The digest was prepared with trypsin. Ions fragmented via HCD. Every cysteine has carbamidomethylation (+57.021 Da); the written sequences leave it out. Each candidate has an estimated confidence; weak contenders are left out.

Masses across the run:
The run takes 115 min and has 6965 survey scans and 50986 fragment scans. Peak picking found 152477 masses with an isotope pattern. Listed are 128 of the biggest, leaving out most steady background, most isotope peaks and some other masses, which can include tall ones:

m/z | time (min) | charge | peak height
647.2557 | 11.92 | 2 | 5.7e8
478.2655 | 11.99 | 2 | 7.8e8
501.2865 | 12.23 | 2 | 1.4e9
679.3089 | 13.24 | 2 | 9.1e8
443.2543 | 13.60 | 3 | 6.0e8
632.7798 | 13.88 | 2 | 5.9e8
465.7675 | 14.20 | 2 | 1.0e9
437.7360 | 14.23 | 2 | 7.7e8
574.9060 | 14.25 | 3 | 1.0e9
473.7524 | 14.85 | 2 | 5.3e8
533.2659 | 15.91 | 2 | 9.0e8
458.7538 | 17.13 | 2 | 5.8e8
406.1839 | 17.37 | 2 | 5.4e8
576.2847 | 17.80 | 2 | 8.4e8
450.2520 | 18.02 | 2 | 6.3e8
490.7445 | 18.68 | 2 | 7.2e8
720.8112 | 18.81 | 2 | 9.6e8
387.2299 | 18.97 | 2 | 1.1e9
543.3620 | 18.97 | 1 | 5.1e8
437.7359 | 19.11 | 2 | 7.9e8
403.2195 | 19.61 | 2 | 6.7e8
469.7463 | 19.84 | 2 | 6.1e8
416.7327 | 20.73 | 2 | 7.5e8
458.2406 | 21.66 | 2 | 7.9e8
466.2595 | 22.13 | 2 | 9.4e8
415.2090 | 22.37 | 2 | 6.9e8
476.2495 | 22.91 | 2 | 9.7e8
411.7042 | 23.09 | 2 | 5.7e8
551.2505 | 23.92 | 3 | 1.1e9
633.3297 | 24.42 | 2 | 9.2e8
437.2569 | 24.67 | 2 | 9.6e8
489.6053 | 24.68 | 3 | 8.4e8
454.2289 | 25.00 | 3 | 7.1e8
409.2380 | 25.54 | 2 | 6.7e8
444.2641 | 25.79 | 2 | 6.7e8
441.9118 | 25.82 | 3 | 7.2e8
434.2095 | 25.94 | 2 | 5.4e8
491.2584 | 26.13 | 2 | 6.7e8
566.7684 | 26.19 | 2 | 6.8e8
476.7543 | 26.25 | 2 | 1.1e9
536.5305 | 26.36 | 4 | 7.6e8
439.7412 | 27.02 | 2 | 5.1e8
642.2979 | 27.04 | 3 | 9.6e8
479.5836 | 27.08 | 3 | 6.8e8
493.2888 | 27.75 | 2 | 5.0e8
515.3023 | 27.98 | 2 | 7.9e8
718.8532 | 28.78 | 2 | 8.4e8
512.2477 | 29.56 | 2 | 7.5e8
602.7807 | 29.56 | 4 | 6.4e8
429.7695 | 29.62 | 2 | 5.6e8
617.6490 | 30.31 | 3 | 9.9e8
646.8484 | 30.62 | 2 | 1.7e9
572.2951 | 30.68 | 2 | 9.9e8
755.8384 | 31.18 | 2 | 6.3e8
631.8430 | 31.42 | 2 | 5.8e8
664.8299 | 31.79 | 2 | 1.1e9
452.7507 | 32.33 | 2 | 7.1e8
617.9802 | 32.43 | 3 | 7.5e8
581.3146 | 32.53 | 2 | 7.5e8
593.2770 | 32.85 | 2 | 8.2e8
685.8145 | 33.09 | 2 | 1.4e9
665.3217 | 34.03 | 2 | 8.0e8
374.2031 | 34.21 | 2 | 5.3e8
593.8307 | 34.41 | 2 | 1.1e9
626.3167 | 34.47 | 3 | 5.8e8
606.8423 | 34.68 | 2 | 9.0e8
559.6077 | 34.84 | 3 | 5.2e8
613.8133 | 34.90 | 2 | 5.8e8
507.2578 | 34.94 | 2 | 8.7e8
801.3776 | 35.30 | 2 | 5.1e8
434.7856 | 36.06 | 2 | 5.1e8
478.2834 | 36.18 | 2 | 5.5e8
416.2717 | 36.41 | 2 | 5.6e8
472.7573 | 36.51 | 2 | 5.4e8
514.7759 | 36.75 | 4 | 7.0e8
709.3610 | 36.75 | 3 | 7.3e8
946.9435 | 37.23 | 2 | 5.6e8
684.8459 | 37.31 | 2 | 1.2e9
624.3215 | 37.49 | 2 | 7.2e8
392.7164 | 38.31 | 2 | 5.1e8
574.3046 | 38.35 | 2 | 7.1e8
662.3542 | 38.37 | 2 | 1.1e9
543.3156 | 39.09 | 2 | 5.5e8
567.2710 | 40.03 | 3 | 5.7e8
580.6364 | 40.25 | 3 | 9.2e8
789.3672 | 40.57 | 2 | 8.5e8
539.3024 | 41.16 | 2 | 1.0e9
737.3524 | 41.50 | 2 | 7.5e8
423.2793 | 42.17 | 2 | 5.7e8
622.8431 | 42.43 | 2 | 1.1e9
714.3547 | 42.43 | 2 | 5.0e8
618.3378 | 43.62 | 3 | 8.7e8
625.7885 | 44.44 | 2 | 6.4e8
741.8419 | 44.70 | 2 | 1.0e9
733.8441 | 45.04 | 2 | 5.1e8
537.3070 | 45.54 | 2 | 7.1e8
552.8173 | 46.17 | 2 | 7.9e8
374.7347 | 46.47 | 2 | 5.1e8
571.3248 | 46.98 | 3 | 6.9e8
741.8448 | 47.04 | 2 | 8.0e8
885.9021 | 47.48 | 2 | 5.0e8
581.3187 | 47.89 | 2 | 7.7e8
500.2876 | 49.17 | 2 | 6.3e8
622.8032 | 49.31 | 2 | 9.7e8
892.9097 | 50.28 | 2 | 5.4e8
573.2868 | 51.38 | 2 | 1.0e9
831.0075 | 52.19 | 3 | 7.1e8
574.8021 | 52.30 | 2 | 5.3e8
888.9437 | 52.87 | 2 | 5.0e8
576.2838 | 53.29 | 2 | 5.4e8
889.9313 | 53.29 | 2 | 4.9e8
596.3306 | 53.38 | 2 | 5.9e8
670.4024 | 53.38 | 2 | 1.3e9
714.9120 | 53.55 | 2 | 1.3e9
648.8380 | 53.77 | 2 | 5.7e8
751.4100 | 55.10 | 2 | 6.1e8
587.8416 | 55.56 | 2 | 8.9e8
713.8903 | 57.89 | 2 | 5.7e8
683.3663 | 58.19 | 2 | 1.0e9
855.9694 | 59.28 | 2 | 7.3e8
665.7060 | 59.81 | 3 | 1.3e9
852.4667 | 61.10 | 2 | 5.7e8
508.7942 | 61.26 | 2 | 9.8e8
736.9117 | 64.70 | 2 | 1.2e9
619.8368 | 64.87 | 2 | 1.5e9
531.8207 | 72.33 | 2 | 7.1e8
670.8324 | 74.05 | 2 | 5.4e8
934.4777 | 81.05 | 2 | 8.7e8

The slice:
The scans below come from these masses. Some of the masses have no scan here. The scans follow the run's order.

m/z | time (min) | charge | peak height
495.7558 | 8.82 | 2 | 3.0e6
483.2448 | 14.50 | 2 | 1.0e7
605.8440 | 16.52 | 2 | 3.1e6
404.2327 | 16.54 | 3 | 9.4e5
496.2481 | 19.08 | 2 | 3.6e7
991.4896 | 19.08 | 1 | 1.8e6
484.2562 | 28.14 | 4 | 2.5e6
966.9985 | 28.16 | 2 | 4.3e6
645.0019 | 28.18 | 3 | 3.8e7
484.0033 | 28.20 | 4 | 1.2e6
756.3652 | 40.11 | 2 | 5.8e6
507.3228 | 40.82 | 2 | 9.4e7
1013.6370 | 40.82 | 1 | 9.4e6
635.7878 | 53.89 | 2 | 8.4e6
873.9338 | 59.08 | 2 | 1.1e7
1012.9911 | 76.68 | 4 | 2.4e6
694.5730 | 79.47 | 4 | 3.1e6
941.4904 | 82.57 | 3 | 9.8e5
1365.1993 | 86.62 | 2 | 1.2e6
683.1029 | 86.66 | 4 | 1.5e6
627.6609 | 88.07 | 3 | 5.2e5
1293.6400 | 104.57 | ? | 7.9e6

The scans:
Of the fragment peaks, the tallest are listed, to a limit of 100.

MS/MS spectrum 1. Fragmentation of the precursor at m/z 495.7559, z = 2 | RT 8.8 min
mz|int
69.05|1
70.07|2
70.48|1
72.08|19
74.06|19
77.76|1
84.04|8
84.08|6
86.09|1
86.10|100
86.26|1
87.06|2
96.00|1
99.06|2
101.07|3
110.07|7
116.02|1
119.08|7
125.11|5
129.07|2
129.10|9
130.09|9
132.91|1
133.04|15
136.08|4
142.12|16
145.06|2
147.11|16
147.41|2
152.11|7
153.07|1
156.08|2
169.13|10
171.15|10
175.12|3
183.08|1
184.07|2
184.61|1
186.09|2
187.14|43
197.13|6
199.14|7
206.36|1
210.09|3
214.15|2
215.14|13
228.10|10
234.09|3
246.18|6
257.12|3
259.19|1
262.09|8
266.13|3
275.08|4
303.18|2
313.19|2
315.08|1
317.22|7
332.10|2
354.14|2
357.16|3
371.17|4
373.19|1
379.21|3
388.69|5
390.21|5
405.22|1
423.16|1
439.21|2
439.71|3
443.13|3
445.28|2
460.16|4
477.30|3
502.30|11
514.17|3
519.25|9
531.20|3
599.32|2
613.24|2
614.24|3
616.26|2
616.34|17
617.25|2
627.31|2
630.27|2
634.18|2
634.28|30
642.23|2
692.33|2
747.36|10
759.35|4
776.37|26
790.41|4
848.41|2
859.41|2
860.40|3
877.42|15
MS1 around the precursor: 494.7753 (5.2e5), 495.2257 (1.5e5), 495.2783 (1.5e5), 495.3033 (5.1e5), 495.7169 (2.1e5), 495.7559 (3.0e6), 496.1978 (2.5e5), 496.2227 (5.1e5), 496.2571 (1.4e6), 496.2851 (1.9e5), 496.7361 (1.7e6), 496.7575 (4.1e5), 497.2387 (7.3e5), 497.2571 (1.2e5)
Identified fragments:
72.08: immonium V
74.06: immonium T
84.04: immonium Q-NH3
84.08: immonium K-NH3
86.10: immonium L/I
87.06: immonium N
101.07: immonium Q
129.10: y1-H2O
130.09: y1-NH3
133.04: immonium C(cam)
147.11: y1
186.09: int(GQ)
187.14: a2
197.13: b2-H2O
215.14: b2
234.09: int(TC-CO)
246.18: y2
257.12: int(GQA)
262.09: int(TC)
275.08: int(CN)
317.22: y3
332.10: int(CNG)
357.16: b3-H2O
371.17: int(NGQA)
388.69: y7^2
439.21: y8^2
445.28: y4
460.16: int(CNGQ)
502.30: y5
599.32: y6-NH3
616.34: y6
759.35: y7-NH3
776.37: y7
859.41: y8-H2O
860.40: y8-NH3
877.42: y8
Peptide: LTCNGQAVK
Est. probability: 0.99
Another precursor seems to contribute: GSTIDESQR/2 at m/z 496.74, with b2 145.06, y1 175.12, y2 303.18, y3 390.21, y4 519.25, y5 634.28, y6 747.36, y7 848.41

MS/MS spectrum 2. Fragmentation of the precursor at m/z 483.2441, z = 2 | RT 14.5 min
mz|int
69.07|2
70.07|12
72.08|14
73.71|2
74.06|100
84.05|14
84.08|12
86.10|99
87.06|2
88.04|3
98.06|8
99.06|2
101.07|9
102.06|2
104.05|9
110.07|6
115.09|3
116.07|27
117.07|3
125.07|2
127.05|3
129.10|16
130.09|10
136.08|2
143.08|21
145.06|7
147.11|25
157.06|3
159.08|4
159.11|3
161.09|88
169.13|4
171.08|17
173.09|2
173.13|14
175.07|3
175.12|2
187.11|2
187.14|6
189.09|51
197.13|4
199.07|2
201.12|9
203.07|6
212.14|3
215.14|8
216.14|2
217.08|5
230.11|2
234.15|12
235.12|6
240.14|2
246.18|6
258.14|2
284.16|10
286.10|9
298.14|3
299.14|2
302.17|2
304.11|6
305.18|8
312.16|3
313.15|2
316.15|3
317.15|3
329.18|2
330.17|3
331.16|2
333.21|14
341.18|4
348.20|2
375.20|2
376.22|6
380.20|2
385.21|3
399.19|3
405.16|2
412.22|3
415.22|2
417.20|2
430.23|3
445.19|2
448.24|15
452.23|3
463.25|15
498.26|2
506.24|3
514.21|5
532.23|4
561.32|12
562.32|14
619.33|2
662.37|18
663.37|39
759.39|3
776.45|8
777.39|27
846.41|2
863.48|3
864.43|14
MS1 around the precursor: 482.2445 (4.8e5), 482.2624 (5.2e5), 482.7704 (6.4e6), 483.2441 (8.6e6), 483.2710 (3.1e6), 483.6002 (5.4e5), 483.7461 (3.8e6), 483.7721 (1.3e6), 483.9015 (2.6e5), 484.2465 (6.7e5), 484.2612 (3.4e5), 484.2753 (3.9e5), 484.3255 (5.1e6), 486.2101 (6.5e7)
Identified fragments:
72.08: immonium V
74.06: a1
84.08: immonium K-NH3
86.10: immonium L/I
88.04: immonium D
129.10: y1-H2O
130.09: y1-NH3
147.11: y1
159.11: int(SV-CO)
161.09: a2
171.08: b2-H2O
175.07: int(SD-CO)
187.11: int(SV)
187.14: int(TL-CO)
189.09: b2
197.13: int(TL-H2O)
199.07: int(DT-H2O)
203.07: int(SD)
215.14: int(TL)
217.08: int(DT)
246.18: y2
286.10: b3-H2O
298.14: int(LDS-H2O)
304.11: b3
312.16: int(DTL-H2O)
316.15: int(LDS)
330.17: int(DTL)
333.21: y3
380.20: y7-H2O^2
405.16: b4
415.22: int(LDSV)
417.20: int(SDTL)
430.23: y4-H2O
445.19: int(DTLD)
448.24: y4
561.32: y5
662.37: y6
759.39: y7-H2O
777.39: y7
846.41: y8-H2O
864.43: y8
Peptide: TSDTLDSVK
Est. probability: 0.99
Another precursor seems to contribute: TSITVSAASK/2 at m/z 482.77, with y2 234.15, b3 302.17, y3 305.18, y4 376.22, y5 463.25, y6 562.32, y7 663.37, y8 776.45

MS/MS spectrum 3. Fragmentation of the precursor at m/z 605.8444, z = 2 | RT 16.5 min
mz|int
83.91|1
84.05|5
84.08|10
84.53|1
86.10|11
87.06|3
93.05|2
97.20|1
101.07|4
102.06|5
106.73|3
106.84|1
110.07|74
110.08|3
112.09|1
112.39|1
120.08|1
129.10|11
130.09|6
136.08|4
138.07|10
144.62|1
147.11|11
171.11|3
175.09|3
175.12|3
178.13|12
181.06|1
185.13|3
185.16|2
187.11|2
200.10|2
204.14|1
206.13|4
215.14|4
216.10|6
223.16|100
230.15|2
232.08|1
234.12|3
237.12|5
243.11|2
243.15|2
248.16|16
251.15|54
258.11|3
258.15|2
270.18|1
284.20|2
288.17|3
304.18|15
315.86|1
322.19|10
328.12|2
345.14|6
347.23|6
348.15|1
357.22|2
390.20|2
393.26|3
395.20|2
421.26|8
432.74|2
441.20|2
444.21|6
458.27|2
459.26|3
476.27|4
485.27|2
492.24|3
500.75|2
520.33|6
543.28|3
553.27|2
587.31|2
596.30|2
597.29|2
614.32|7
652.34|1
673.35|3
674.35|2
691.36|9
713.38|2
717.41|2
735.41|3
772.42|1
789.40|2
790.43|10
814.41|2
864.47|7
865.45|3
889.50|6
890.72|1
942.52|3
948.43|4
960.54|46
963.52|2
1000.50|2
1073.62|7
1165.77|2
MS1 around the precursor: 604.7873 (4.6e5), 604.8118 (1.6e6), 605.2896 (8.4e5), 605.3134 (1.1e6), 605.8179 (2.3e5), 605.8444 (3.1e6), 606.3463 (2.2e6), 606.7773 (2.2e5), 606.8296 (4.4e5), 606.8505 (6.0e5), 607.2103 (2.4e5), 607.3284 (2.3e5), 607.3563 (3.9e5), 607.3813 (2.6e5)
Identified fragments:
84.05: immonium E-H2O
84.08: immonium K-NH3
86.10: immonium L/I
101.07: immonium Q
102.06: immonium E
110.07: immonium H
129.10: y1-H2O
130.09: y1-NH3
147.11: y1
171.11: int(AV)
185.13: int(IA)
187.11: int(VS)
216.10: int(SQ)
223.16: a2
230.15: y2-H2O
248.16: y2
251.15: b2
258.11: int(QE)
270.18: int(AVV)
284.20: int(IAV)
304.18: b6^2
322.19: b3
345.14: int(SQE)
347.23: y3
357.22: int(AVVS)
393.26: a4
421.26: b4
432.74: b8^2
444.21: int(VSQE)
458.27: y4-H2O
476.27: y4
520.33: b5
587.31: y5-NH3
673.35: y6-H2O
674.35: y6-NH3
691.36: y6
717.41: b7-H2O
735.41: b7
772.42: y7-H2O
790.43: y7
864.47: b8
889.50: y8
942.52: y9-H2O
960.54: y9
963.52: b9
1073.62: y10
Peptide: HIAVVSQEVTK
Est. probability: 0.99

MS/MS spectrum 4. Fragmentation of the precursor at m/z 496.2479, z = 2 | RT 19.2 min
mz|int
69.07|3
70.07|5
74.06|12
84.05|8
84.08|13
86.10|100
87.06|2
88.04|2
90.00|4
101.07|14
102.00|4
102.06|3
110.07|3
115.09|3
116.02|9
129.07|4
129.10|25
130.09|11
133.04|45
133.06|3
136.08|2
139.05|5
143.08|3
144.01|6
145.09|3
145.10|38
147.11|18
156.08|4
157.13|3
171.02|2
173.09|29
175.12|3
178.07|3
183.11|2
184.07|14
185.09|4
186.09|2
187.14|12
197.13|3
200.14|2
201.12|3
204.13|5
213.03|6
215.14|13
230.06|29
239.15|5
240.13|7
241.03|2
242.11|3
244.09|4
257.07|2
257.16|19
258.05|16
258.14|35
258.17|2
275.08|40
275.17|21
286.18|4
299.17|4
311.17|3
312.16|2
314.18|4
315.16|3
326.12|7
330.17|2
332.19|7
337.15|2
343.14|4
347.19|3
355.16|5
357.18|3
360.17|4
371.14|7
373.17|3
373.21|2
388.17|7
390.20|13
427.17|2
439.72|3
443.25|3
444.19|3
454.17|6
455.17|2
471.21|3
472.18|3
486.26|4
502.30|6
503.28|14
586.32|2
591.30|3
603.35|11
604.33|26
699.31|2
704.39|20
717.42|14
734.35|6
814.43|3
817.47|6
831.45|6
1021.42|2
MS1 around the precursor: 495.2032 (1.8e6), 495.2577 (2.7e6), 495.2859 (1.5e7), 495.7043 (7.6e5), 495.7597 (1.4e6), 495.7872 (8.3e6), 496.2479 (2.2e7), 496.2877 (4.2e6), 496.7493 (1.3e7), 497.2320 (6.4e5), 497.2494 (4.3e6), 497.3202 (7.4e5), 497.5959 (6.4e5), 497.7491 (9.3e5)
Identified fragments:
74.06: immonium T
84.05: immonium Q-NH3
84.08: immonium K-NH3
86.10: immonium L/I
87.06: immonium N
88.04: immonium D
101.07: immonium Q
129.10: y1-H2O
130.09: y1-NH3
133.04: a1
147.11: y1
187.14: int(LT-CO)
197.13: int(LT-H2O)
215.14: int(LT)
244.09: int(DQ)
257.07: b2-H2O
257.16: y2-H2O
258.05: b2-NH3
258.14: y2-NH3
275.08: b2
275.17: y2
312.16: int(TLD-H2O)
330.17: int(TLD)
357.18: int(LDQ)
360.17: a3
371.14: b3-NH3
373.17: y3-NH3
388.17: b3
390.20: y3
443.25: int(LTLD)
471.21: b4-H2O
472.18: b4-NH3
486.26: y4-NH3
503.28: y4
586.32: y5-H2O
604.33: y5
699.31: b6-H2O
717.42: y6
814.43: y7-NH3
831.45: y7
Peptide: CNLTLDQK
Est. probability: 0.99
Another precursor seems to contribute: TAITTGLQGK/2 at m/z 495.29, with b2 173.09, y2 204.13, b3 286.18, y3 332.19, y5 502.30, y6 603.35, y7 704.39, y8 817.47

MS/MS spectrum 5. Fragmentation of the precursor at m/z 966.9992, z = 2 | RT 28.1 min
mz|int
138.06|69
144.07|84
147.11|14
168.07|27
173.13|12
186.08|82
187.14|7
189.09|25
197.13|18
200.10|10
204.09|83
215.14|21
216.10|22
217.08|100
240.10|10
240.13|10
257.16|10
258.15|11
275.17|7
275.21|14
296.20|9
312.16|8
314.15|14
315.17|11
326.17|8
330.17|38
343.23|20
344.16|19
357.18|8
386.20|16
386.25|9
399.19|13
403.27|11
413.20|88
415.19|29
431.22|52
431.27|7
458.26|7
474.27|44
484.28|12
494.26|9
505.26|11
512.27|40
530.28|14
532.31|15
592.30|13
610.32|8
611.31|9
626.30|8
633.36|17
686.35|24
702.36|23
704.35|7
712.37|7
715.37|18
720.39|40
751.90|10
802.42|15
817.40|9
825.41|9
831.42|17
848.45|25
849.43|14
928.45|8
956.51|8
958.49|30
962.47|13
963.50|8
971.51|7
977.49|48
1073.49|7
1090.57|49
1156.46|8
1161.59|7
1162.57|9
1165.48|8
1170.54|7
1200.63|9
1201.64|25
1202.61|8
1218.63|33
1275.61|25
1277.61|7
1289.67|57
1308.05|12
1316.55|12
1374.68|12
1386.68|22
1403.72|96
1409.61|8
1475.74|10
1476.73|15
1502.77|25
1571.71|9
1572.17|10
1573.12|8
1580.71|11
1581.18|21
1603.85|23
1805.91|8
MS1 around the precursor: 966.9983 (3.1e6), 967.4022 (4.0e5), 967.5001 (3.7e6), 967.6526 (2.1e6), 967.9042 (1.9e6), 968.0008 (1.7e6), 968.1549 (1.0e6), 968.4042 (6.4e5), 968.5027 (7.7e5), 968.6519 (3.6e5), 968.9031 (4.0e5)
Identified fragments:
147.11: y1
187.14: int(IT-CO)
189.09: a2
197.13: int(IT-H2O)
200.10: int(AQ)
215.14: int(IT)
216.10: int(QS)
217.08: b2
257.16: int(QK)
275.21: y2
312.16: b3-H2O
314.15: int(NAQ)
315.17: int(TVN)
330.17: b3
386.20: int(EQK)
386.25: y3-NH3
403.27: y3
413.20: b4-H2O
431.22: b4
512.27: b5-H2O
530.28: b5
532.31: y4
626.30: b6-H2O
633.36: y5
702.36: y12^2
715.37: b7
720.39: y6
751.90: y13^2
802.42: y14^2
825.41: b8-H2O
831.42: y7-NH3
848.45: y7
956.51: b9
958.49: precursor-NH3^2
977.49: y8
1090.57: y9
1200.63: y10-H2O
1218.63: y10
1289.67: y11
1386.68: y12-NH3
1403.72: y12
1502.77: y13
1603.85: y14
Peptide: SEITVNAQLEQSTEQKK
Est. probability: 0.99

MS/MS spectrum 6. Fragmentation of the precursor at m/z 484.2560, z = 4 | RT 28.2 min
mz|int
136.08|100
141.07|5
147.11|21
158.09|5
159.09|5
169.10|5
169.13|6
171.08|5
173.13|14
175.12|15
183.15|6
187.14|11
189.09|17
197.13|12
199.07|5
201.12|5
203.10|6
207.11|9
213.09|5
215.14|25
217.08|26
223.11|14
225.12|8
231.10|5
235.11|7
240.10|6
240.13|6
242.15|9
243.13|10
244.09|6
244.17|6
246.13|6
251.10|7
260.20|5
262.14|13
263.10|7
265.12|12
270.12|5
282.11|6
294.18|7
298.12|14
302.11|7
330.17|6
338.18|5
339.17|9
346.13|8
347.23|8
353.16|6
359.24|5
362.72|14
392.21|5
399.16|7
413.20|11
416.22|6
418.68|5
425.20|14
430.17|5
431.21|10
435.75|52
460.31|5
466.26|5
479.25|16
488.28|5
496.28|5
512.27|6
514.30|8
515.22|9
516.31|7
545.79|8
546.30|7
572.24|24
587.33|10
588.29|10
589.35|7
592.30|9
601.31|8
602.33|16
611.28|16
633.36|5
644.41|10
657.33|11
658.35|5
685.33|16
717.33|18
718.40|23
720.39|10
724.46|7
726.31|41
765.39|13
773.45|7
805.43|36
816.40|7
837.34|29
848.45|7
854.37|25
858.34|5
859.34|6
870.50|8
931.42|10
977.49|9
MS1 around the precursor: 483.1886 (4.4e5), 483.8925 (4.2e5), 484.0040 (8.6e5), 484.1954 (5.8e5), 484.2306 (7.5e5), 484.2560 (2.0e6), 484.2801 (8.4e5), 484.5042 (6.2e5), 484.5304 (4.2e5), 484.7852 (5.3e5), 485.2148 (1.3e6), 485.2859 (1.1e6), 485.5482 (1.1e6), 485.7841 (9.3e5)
Identified fragments:
147.11: y1
189.09: a2
199.07: b2-H2O
217.08: b2
330.17: b3
413.20: b4-H2O
416.22: y7-NH3^2
431.21: b4
512.27: b5-H2O
514.30: y4-H2O
545.79: y9^2
601.31: y10-NH3^2
633.36: y5
720.39: y6
848.45: y7
977.49: y8
Peptide: SEITVNAQLEQSTEQKK selected as M+1
Est. probability: 0.90

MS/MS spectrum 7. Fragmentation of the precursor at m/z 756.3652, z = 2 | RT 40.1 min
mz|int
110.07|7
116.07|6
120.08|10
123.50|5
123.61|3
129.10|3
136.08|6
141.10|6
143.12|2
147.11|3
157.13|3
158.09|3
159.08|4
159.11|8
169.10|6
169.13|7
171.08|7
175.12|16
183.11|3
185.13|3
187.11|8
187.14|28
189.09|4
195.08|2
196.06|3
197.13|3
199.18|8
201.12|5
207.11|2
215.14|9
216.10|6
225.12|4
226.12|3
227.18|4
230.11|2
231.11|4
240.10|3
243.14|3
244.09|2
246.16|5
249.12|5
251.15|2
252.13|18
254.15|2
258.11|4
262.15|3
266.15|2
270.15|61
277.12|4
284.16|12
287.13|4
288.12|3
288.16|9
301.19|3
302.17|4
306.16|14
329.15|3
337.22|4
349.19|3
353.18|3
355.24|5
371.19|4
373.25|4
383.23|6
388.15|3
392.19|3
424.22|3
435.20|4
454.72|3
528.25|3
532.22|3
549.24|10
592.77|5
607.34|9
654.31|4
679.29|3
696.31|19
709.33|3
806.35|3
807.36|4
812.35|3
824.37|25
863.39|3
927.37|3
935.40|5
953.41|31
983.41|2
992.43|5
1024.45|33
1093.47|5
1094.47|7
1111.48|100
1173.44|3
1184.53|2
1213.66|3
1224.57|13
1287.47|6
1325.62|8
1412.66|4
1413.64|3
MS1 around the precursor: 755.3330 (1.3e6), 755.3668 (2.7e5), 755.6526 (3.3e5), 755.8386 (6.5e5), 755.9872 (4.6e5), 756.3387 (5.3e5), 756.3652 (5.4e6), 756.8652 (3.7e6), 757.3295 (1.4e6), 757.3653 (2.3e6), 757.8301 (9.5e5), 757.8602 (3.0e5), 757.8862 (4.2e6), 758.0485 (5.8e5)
Identified fragments:
120.08: immonium F
158.09: y1-NH3
159.08: int(SA)
159.11: a2
169.10: b2-H2O
171.08: int(ST-H2O)
175.12: y1
183.11: int(IS-H2O)
187.11: b2
187.14: int(TI-CO)
189.09: int(ST)
197.13: int(TI-H2O)
201.12: int(IS)
215.14: int(TI)
216.10: int(NE-CO)
230.11: int(EQ-CO)
240.10: int(EQ-H2O)
244.09: int(NE)
258.11: int(EQ)
270.15: b3-H2O
284.16: int(STI-H2O)
288.12: int(SAE)
288.16: b3
302.17: int(STI)
306.16: y2
329.15: int(AEQ)
383.23: b4-H2O
435.20: y3
532.22: y4-NH3
549.24: y4
654.31: y11-H2O^2
679.29: y5-NH3
696.31: y5
824.37: y6
935.40: y7-H2O
953.41: y7
1024.45: y8
1093.47: y9-H2O
1094.47: y9-NH3
1111.48: y9
1224.57: y10
1325.62: y11
1412.66: y12
Peptide: VSTISAEQFNEMR
Est. probability: 0.99

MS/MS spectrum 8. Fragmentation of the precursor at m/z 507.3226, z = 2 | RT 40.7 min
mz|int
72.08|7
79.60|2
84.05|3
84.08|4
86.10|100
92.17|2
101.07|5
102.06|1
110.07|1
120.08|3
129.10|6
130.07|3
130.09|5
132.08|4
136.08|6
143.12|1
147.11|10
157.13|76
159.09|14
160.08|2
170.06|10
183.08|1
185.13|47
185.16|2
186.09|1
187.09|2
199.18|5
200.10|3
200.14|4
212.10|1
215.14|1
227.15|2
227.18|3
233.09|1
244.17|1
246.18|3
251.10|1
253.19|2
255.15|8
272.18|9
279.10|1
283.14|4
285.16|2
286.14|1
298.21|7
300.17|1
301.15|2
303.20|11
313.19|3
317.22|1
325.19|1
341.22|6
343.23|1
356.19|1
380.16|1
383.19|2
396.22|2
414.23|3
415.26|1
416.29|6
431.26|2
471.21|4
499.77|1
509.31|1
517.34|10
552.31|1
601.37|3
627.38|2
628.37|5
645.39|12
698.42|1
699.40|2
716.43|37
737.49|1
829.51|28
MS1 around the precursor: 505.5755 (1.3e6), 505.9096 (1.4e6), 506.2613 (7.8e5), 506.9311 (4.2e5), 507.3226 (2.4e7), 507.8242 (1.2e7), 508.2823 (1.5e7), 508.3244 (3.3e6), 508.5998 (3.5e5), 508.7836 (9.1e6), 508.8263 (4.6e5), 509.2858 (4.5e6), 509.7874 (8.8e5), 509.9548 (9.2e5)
Identified fragments:
72.08: immonium V
84.05: immonium Q-NH3
84.08: immonium K-NH3
86.10: immonium L/I
101.07: immonium Q
129.10: y1-H2O
130.09: y1-NH3
147.11: y1
157.13: a2
185.13: b2
199.18: int(LL-CO)
200.10: int(AQ)
215.14: int(TL)
227.18: int(LL)
246.18: y2
283.14: int(AQT-H2O)
298.21: b3
301.15: int(AQT)
303.20: y3
313.19: int(LAQ)
414.23: int(LAQT)
415.26: y8^2
416.29: y4
517.34: y5
627.38: y6-H2O
628.37: y6-NH3
645.39: y6
698.42: y7-H2O
699.40: y7-NH3
716.43: y7
829.51: y8
Peptide: ALLAQTLGVK
Est. probability: 0.99

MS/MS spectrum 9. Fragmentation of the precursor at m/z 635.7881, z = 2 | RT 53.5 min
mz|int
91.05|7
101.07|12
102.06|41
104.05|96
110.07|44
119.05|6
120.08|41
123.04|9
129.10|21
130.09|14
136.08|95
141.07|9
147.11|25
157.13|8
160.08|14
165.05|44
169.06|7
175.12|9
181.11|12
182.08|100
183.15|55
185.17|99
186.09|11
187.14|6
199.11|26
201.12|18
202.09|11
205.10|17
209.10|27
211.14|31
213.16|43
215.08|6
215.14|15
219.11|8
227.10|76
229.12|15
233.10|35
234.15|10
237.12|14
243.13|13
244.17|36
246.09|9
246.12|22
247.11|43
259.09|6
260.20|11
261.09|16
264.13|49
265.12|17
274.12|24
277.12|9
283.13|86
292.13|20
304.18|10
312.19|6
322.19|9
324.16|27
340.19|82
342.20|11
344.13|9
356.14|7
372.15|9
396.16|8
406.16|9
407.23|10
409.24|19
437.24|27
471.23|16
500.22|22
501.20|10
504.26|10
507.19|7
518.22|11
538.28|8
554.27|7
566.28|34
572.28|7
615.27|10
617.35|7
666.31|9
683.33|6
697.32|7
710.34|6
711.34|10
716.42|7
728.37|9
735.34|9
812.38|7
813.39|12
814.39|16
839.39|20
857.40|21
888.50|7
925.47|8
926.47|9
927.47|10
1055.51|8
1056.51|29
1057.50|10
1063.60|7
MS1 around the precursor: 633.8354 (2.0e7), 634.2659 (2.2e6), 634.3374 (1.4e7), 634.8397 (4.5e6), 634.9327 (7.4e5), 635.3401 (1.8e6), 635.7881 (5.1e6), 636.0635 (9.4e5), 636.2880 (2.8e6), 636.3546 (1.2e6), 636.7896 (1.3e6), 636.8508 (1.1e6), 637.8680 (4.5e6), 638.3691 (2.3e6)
Identified fragments:
101.07: a1
102.06: immonium E
104.05: immonium M
136.08: immonium Y
182.08: y1
264.13: a2
265.12: y2-H2O
274.12: b2-H2O
283.13: y2
292.13: b2
324.16: int(PEP)
340.19: int(EPI)
372.15: b3-NH3
396.16: y3-H2O
437.24: int(PEPI)
471.23: int(PIEM)
500.22: b4-H2O
501.20: b4-NH3
518.22: b4
566.28: int(PEPIE)
615.27: b5
697.32: int(PEPIEM)
710.34: b6-H2O
711.34: b6-NH3
728.37: b6
735.34: y6-H2O
839.39: b7-H2O
857.40: b7
Peptide: QYPEPIEMTY
Est. probability: 0.99

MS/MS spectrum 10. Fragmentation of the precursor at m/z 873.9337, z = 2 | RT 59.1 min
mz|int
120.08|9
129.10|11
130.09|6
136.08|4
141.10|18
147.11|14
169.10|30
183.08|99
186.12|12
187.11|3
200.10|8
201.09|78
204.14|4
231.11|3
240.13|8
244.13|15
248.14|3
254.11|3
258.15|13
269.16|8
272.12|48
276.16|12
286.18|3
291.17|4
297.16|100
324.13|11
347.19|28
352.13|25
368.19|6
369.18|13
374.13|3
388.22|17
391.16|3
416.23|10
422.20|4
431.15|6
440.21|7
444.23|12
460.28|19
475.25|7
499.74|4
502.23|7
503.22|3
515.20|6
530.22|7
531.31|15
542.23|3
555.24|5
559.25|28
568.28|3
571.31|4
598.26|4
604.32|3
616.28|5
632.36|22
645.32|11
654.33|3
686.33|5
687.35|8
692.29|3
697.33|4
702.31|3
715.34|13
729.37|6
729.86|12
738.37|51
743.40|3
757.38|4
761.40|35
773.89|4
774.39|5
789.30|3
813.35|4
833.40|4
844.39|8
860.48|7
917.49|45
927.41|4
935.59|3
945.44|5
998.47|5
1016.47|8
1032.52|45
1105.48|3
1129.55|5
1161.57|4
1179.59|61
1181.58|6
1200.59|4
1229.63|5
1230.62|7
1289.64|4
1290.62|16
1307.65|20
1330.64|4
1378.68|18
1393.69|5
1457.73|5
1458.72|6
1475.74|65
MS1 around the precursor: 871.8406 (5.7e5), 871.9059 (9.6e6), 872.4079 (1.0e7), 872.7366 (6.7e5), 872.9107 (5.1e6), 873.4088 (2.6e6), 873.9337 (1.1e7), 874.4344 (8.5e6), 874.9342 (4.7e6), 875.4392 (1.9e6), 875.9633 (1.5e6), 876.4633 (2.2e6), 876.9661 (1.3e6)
Identified fragments:
120.08: immonium F
129.10: y1-H2O
130.09: y1-NH3
141.10: int(AP-CO)
147.11: y1
169.10: int(AP)
183.08: b2-H2O
200.10: int(AQ)
201.09: b2
240.13: int(AAP)
244.13: a3
254.11: b3-H2O
258.15: y2-H2O
272.12: b3
276.16: y2
286.18: int(TAL)
297.16: int(PAQ)
347.19: y3
368.19: int(APAQ)
369.18: b4
391.16: int(QFD)
422.20: b5-H2O
440.21: b5
444.23: int(PAQF)
460.28: y4
531.31: y5
559.25: int(PAQFD)
568.28: b6
616.28: int(PAQFDG)
632.36: y6
645.32: y12-H2O^2
654.33: y12^2
687.35: a7
697.33: b7-H2O
715.34: b7
729.37: y14-H2O^2
729.86: y14-NH3^2
738.37: y14^2
743.40: y7-H2O
761.40: y7
773.89: y15^2
774.39: y15^2+i
813.35: b8-NH3
860.48: y8
917.49: y9
1032.52: y10
1179.59: y11
1289.64: y12-H2O
1290.62: y12-NH3
1307.65: y12
1378.68: y13
1457.73: y14-H2O
1458.72: y14-NH3
1475.74: y14
Peptide: [+42.0106]-SAAPAQFDGVETALAEK
Est. probability: 0.99

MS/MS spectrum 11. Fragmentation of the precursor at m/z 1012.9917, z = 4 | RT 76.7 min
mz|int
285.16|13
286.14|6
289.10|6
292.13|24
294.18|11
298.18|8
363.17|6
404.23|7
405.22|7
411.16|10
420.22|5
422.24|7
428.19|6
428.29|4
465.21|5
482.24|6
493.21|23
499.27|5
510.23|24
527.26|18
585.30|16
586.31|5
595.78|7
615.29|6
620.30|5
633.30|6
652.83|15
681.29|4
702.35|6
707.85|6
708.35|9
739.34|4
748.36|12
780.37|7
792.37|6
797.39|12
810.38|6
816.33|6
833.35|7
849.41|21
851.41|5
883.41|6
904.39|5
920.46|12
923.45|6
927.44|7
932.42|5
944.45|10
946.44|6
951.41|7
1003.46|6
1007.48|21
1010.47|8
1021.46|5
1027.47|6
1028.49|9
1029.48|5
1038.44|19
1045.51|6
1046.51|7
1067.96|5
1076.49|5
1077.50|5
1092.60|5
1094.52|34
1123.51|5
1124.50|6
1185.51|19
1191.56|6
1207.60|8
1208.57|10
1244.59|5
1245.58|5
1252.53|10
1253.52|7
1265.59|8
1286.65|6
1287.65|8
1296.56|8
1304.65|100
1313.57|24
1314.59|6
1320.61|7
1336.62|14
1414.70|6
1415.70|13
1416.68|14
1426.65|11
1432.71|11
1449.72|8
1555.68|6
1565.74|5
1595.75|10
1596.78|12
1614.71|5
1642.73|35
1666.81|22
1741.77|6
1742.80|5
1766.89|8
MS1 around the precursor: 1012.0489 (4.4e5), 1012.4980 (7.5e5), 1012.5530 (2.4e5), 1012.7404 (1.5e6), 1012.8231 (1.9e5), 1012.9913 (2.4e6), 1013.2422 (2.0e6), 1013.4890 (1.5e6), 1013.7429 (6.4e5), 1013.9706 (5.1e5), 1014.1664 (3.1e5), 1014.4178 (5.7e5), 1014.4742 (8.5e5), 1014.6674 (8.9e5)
Identified fragments:
289.10: int(CGA)
292.13: int(YQ)
294.18: y2
298.18: int(PLS)
363.17: int(AYQ)
404.23: y3-H2O
405.22: y3-NH3
411.16: b5-NH3
422.24: y3
428.19: b5
499.27: a6
510.23: b6-NH3
527.26: b6
585.30: y4
652.83: y11^2
681.29: b9-NH3
707.85: y12-H2O^2
708.35: y12-NH3^2
748.36: y5
780.37: b10-NH3
797.39: b10
849.41: y6
920.46: y7
927.44: b11-NH3
944.45: b11
1007.48: y8
1028.49: b12-NH3
1045.51: b12
1046.51: b12+i
1076.49: y9-H2O
1077.50: y9-NH3
1094.52: y9
1207.60: y10
1208.57: b13
1265.59: b14
1286.65: y11-H2O
1287.65: y11-H2O+i
1304.65: y11
1336.62: b15
1414.70: y12-H2O
1415.70: y12-NH3
1432.71: y12
1449.72: b16
1666.81: y14
Peptide: GAANNVGGGVFTYGAIDTTNCGALVAYQPLSSATYYQFK selected as M+2
Est. probability: 0.95
Other candidates: GAANNVGGGVFTYGAIDTTN[+0.9840]CGALVAYQPLSSATYYQFK selected as M+1, probability 0.05
Either deamidation, or the instrument picked a heavier isotope.

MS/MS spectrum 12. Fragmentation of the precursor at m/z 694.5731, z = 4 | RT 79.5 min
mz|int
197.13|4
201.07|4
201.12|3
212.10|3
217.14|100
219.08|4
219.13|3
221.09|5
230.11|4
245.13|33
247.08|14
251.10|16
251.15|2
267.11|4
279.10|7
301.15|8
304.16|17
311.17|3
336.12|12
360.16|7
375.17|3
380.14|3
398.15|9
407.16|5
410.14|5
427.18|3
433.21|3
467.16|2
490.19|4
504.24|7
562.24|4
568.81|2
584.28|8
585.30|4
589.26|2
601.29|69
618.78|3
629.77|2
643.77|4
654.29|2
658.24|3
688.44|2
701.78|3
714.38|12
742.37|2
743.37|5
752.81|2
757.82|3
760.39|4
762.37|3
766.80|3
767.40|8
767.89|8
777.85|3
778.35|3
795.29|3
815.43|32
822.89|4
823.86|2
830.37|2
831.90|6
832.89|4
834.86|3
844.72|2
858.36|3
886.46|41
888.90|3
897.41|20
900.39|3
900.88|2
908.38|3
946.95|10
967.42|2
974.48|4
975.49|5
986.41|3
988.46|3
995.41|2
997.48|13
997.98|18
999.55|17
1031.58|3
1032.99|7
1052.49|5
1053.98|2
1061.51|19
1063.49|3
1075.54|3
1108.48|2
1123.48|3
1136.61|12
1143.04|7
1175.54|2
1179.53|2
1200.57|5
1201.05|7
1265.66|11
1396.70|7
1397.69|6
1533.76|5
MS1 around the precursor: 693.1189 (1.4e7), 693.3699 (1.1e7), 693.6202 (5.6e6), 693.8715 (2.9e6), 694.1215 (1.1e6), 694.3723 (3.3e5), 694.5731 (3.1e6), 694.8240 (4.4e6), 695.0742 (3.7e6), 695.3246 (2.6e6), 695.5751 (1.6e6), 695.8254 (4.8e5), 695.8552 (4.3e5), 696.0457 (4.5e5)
Identified fragments:
201.12: int(TV)
212.10: int(GAT-H2O)
217.14: a2
219.08: int(MD-CO)
221.09: int(YG)
230.11: int(GAT)
245.13: b2
247.08: int(MD)
251.10: int(DY-CO)
251.15: int(HL)
267.11: int(EH)
279.10: int(DY)
301.15: y5^2
304.16: y2
336.12: int(DYG)
360.16: int(LMD)
380.14: int(MEH-H2O)
398.15: int(MEH)
407.16: int(DYGA)
410.14: int(MDY)
427.18: int(PAEE)
433.21: y3
467.16: int(MDYG)
504.24: y4
568.81: y10^2
601.29: y5
654.29: b17^3
714.38: y6
762.37: y20^3
815.43: y7
822.89: y14-H2O^2
831.90: y14^2
886.46: y8
888.90: y15-NH3^2
897.41: y15^2
946.95: y16^2
988.46: y17-H2O^2
997.48: y17^2
997.98: y17^2+i
999.55: y9
1032.99: y18^2
1052.49: y19-H2O^2
1061.51: y19^2
1136.61: y10
1143.04: y20^2
1200.57: y21^2
1265.66: y11
1396.70: y12
1533.76: y13
Peptide: MLMDYGATVMEHMEHLATLPAEER
Est. probability: 0.99

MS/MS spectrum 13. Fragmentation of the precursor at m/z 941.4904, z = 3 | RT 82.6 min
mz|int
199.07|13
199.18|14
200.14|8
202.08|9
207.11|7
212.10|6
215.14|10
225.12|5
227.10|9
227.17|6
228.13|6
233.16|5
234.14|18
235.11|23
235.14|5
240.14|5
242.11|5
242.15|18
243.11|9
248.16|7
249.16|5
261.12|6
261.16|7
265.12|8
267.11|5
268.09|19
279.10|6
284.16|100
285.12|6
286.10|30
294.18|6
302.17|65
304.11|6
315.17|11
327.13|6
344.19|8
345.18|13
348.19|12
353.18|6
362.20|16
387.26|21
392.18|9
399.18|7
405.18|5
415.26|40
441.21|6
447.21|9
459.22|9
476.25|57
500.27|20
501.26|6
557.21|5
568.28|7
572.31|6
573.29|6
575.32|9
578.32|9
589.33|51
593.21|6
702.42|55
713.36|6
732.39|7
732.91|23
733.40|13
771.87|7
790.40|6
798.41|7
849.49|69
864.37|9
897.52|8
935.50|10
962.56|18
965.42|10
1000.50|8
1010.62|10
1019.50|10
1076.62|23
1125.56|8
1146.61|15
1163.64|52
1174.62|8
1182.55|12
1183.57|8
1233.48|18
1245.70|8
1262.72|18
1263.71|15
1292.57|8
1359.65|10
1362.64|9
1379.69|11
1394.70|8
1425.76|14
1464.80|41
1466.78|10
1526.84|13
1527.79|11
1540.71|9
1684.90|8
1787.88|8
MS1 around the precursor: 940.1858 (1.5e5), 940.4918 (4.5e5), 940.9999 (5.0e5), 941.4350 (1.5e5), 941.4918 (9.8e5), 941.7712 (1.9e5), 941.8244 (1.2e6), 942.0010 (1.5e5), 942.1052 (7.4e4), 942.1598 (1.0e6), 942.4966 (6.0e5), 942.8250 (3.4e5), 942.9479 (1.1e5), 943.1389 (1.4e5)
Identified fragments:
199.18: int(LI-CO)
200.14: int(NL-CO)
202.08: int(SN)
215.14: int(TL)
227.17: int(LI)
228.13: int(NL)
233.16: int(LF-CO)
234.14: y2
243.11: int(NQ)
261.16: int(LF)
265.12: int(TY)
279.10: int(YD)
284.16: b3-H2O
302.17: b3
315.17: int(SNL)
344.19: y3-H2O
345.18: y3-NH3
362.20: y3
387.26: a4
392.18: int(IYD)
415.26: b4
459.22: y4-NH3
476.25: y4
572.31: y5-NH3
578.32: b5
589.33: y5
702.42: y6
849.49: y7
962.56: y8
1019.50: b10-H2O
1076.62: y9
1146.61: y10-NH3
1163.64: y10
1245.70: y11-NH3
1262.72: y11
1425.76: y12
1526.84: y13
1684.90: y15
Peptide: STLIYDGSSLTSATYVSNLFLLNQSK
Est. probability: 0.99

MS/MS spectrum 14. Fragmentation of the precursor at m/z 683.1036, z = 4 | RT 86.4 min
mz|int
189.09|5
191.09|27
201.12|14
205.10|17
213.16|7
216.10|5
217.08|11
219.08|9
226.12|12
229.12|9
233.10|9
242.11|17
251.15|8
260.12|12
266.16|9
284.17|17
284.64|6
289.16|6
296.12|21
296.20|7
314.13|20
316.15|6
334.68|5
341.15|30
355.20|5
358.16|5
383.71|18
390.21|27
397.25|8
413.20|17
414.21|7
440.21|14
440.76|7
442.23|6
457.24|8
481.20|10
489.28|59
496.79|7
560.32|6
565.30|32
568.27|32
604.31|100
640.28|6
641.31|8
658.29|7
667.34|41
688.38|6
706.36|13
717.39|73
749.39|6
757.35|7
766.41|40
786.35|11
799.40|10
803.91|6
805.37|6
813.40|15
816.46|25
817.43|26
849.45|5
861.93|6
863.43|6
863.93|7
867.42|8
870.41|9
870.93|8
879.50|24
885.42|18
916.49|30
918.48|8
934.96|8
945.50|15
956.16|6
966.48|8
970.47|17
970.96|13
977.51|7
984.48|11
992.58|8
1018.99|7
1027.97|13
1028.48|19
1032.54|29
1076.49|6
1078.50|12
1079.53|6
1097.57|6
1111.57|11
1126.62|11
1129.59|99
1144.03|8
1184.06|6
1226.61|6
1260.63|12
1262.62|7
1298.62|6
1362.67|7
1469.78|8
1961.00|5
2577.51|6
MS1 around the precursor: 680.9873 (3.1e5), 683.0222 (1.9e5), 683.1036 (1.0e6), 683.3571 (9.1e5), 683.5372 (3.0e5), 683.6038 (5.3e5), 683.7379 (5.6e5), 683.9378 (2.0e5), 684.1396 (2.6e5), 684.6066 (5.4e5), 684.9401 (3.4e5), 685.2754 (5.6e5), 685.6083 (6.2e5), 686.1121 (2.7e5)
Identified fragments:
189.09: int(SE-CO)
191.09: a2
201.12: int(LS)
205.10: int(TM-CO)
213.16: int(VL)
216.10: int(TN)
217.08: int(SE)
219.08: b2
226.12: int(PQ)
229.12: int(EV)
233.10: int(TM)
242.11: int(SAT-H2O)
260.12: int(SAT)
289.16: y2
296.12: int(PSE-H2O)
314.13: int(PSE)
316.15: int(SEV)
341.15: int(PQD)
390.21: y3
413.20: int(PSEV)
440.21: int(PQDV)
442.23: int(DVQV)
489.28: y4
565.30: y10^2
568.27: int(PQDVQ)
604.31: y5
640.28: b6-H2O
641.31: int(PSEVLD)
658.29: b6
667.34: int(PQDVQV)
717.39: y6
786.35: b7
816.46: y7
885.42: b8
945.50: y8
966.48: b9-H2O
984.48: b9
1032.54: y9
1097.57: b10
1111.57: y10-H2O
1129.59: y10
1260.63: y11
1469.78: b14
Peptide: SMPQDVQVVLLSATMPSEVLDVTNR
Est. probability: 0.99

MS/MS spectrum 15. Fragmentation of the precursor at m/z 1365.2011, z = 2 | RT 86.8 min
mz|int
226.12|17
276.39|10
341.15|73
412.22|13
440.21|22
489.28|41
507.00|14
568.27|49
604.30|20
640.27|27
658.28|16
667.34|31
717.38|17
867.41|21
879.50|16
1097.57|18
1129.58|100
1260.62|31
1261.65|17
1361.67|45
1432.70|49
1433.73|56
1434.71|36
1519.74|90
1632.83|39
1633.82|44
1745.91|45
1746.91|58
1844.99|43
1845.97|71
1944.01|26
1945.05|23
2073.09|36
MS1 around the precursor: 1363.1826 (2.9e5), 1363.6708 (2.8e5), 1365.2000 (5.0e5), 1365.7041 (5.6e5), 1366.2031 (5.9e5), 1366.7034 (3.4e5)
Same neutral mass as scan 14, at another charge and at about the same time. The peaks in common include scan 14's b6, b10, y4, y5, y6, y10 and y11.
Identified fragments:
226.12: int(PQ)
341.15: int(PQD)
440.21: int(PQDV)
489.28: y4
568.27: int(PQDVQ)
604.30: y5
640.27: b6-H2O
658.28: b6
667.34: int(PQDVQV)
717.38: y6
867.41: b8-H2O
1097.57: b10
1129.58: y10
1260.62: y11
1361.67: y12
1432.70: y13
1519.74: y14
1632.83: y15
1745.91: y16
1746.91: y16+i
1844.99: y17
1944.01: y18
Peptide: SMPQDVQVVLLSATMPSEVLDVTNR
Est. probability: 0.99

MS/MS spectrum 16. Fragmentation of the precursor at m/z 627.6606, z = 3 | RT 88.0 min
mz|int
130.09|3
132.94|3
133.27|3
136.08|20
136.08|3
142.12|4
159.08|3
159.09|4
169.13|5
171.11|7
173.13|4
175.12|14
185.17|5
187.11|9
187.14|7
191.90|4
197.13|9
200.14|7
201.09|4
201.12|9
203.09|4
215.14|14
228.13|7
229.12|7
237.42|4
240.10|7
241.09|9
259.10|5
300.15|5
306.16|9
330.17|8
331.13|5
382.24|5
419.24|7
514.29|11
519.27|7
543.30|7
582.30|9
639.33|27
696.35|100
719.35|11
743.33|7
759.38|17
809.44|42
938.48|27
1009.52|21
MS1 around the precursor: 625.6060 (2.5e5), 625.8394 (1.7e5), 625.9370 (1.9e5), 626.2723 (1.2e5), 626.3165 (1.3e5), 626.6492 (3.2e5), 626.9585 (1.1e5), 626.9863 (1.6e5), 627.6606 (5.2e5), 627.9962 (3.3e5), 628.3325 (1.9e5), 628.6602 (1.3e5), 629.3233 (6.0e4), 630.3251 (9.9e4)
Identified fragments:
136.08: immonium Y
171.11: int(LG)
175.12: y1
187.14: a2
197.13: b2-H2O
200.14: int(NI-CO)
201.09: int(AE)
201.12: int(DL-CO)
203.09: int(AM)
215.14: b2
228.13: int(NI)
229.12: int(DL)
300.15: int(DLA)
306.16: y2
330.17: b3
419.24: y3
514.29: b5
582.30: y4
639.33: y5
696.35: y6
759.38: b7
809.44: y7
938.48: y8
1009.52: y9
Peptide: LTDLAMNIAELGGYIMR
Est. probability: 0.99

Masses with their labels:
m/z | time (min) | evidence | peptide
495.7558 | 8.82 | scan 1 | LTCNGQAVK
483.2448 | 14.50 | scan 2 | TSDTLDSVK
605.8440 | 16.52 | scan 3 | HIAVVSQEVTK
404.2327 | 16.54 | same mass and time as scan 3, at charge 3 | HIAVVSQEVTK
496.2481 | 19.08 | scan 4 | CNLTLDQK
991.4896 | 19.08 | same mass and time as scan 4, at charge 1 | CNLTLDQK
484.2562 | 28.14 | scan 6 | SEITVNAQLEQSTEQKK selected as M+1
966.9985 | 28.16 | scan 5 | SEITVNAQLEQSTEQKK
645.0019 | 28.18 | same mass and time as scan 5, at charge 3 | SEITVNAQLEQSTEQKK
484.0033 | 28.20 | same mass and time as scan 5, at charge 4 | SEITVNAQLEQSTEQKK
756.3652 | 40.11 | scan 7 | VSTISAEQFNEMR
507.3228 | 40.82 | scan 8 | ALLAQTLGVK
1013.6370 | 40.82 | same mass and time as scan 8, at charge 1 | ALLAQTLGVK
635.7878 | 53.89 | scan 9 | QYPEPIEMTY
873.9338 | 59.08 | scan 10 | [+42.0106]-SAAPAQFDGVETALAEK
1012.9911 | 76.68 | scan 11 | GAANNVGGGVFTYGAIDTTNCGALVAYQPLSSATYYQFK selected as M+2
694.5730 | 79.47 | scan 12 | MLMDYGATVMEHMEHLATLPAEER
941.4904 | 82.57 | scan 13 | STLIYDGSSLTSATYVSNLFLLNQSK
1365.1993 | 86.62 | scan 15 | SMPQDVQVVLLSATMPSEVLDVTNR
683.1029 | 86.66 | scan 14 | SMPQDVQVVLLSATMPSEVLDVTNR
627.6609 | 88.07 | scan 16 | LTDLAMNIAELGGYIMR
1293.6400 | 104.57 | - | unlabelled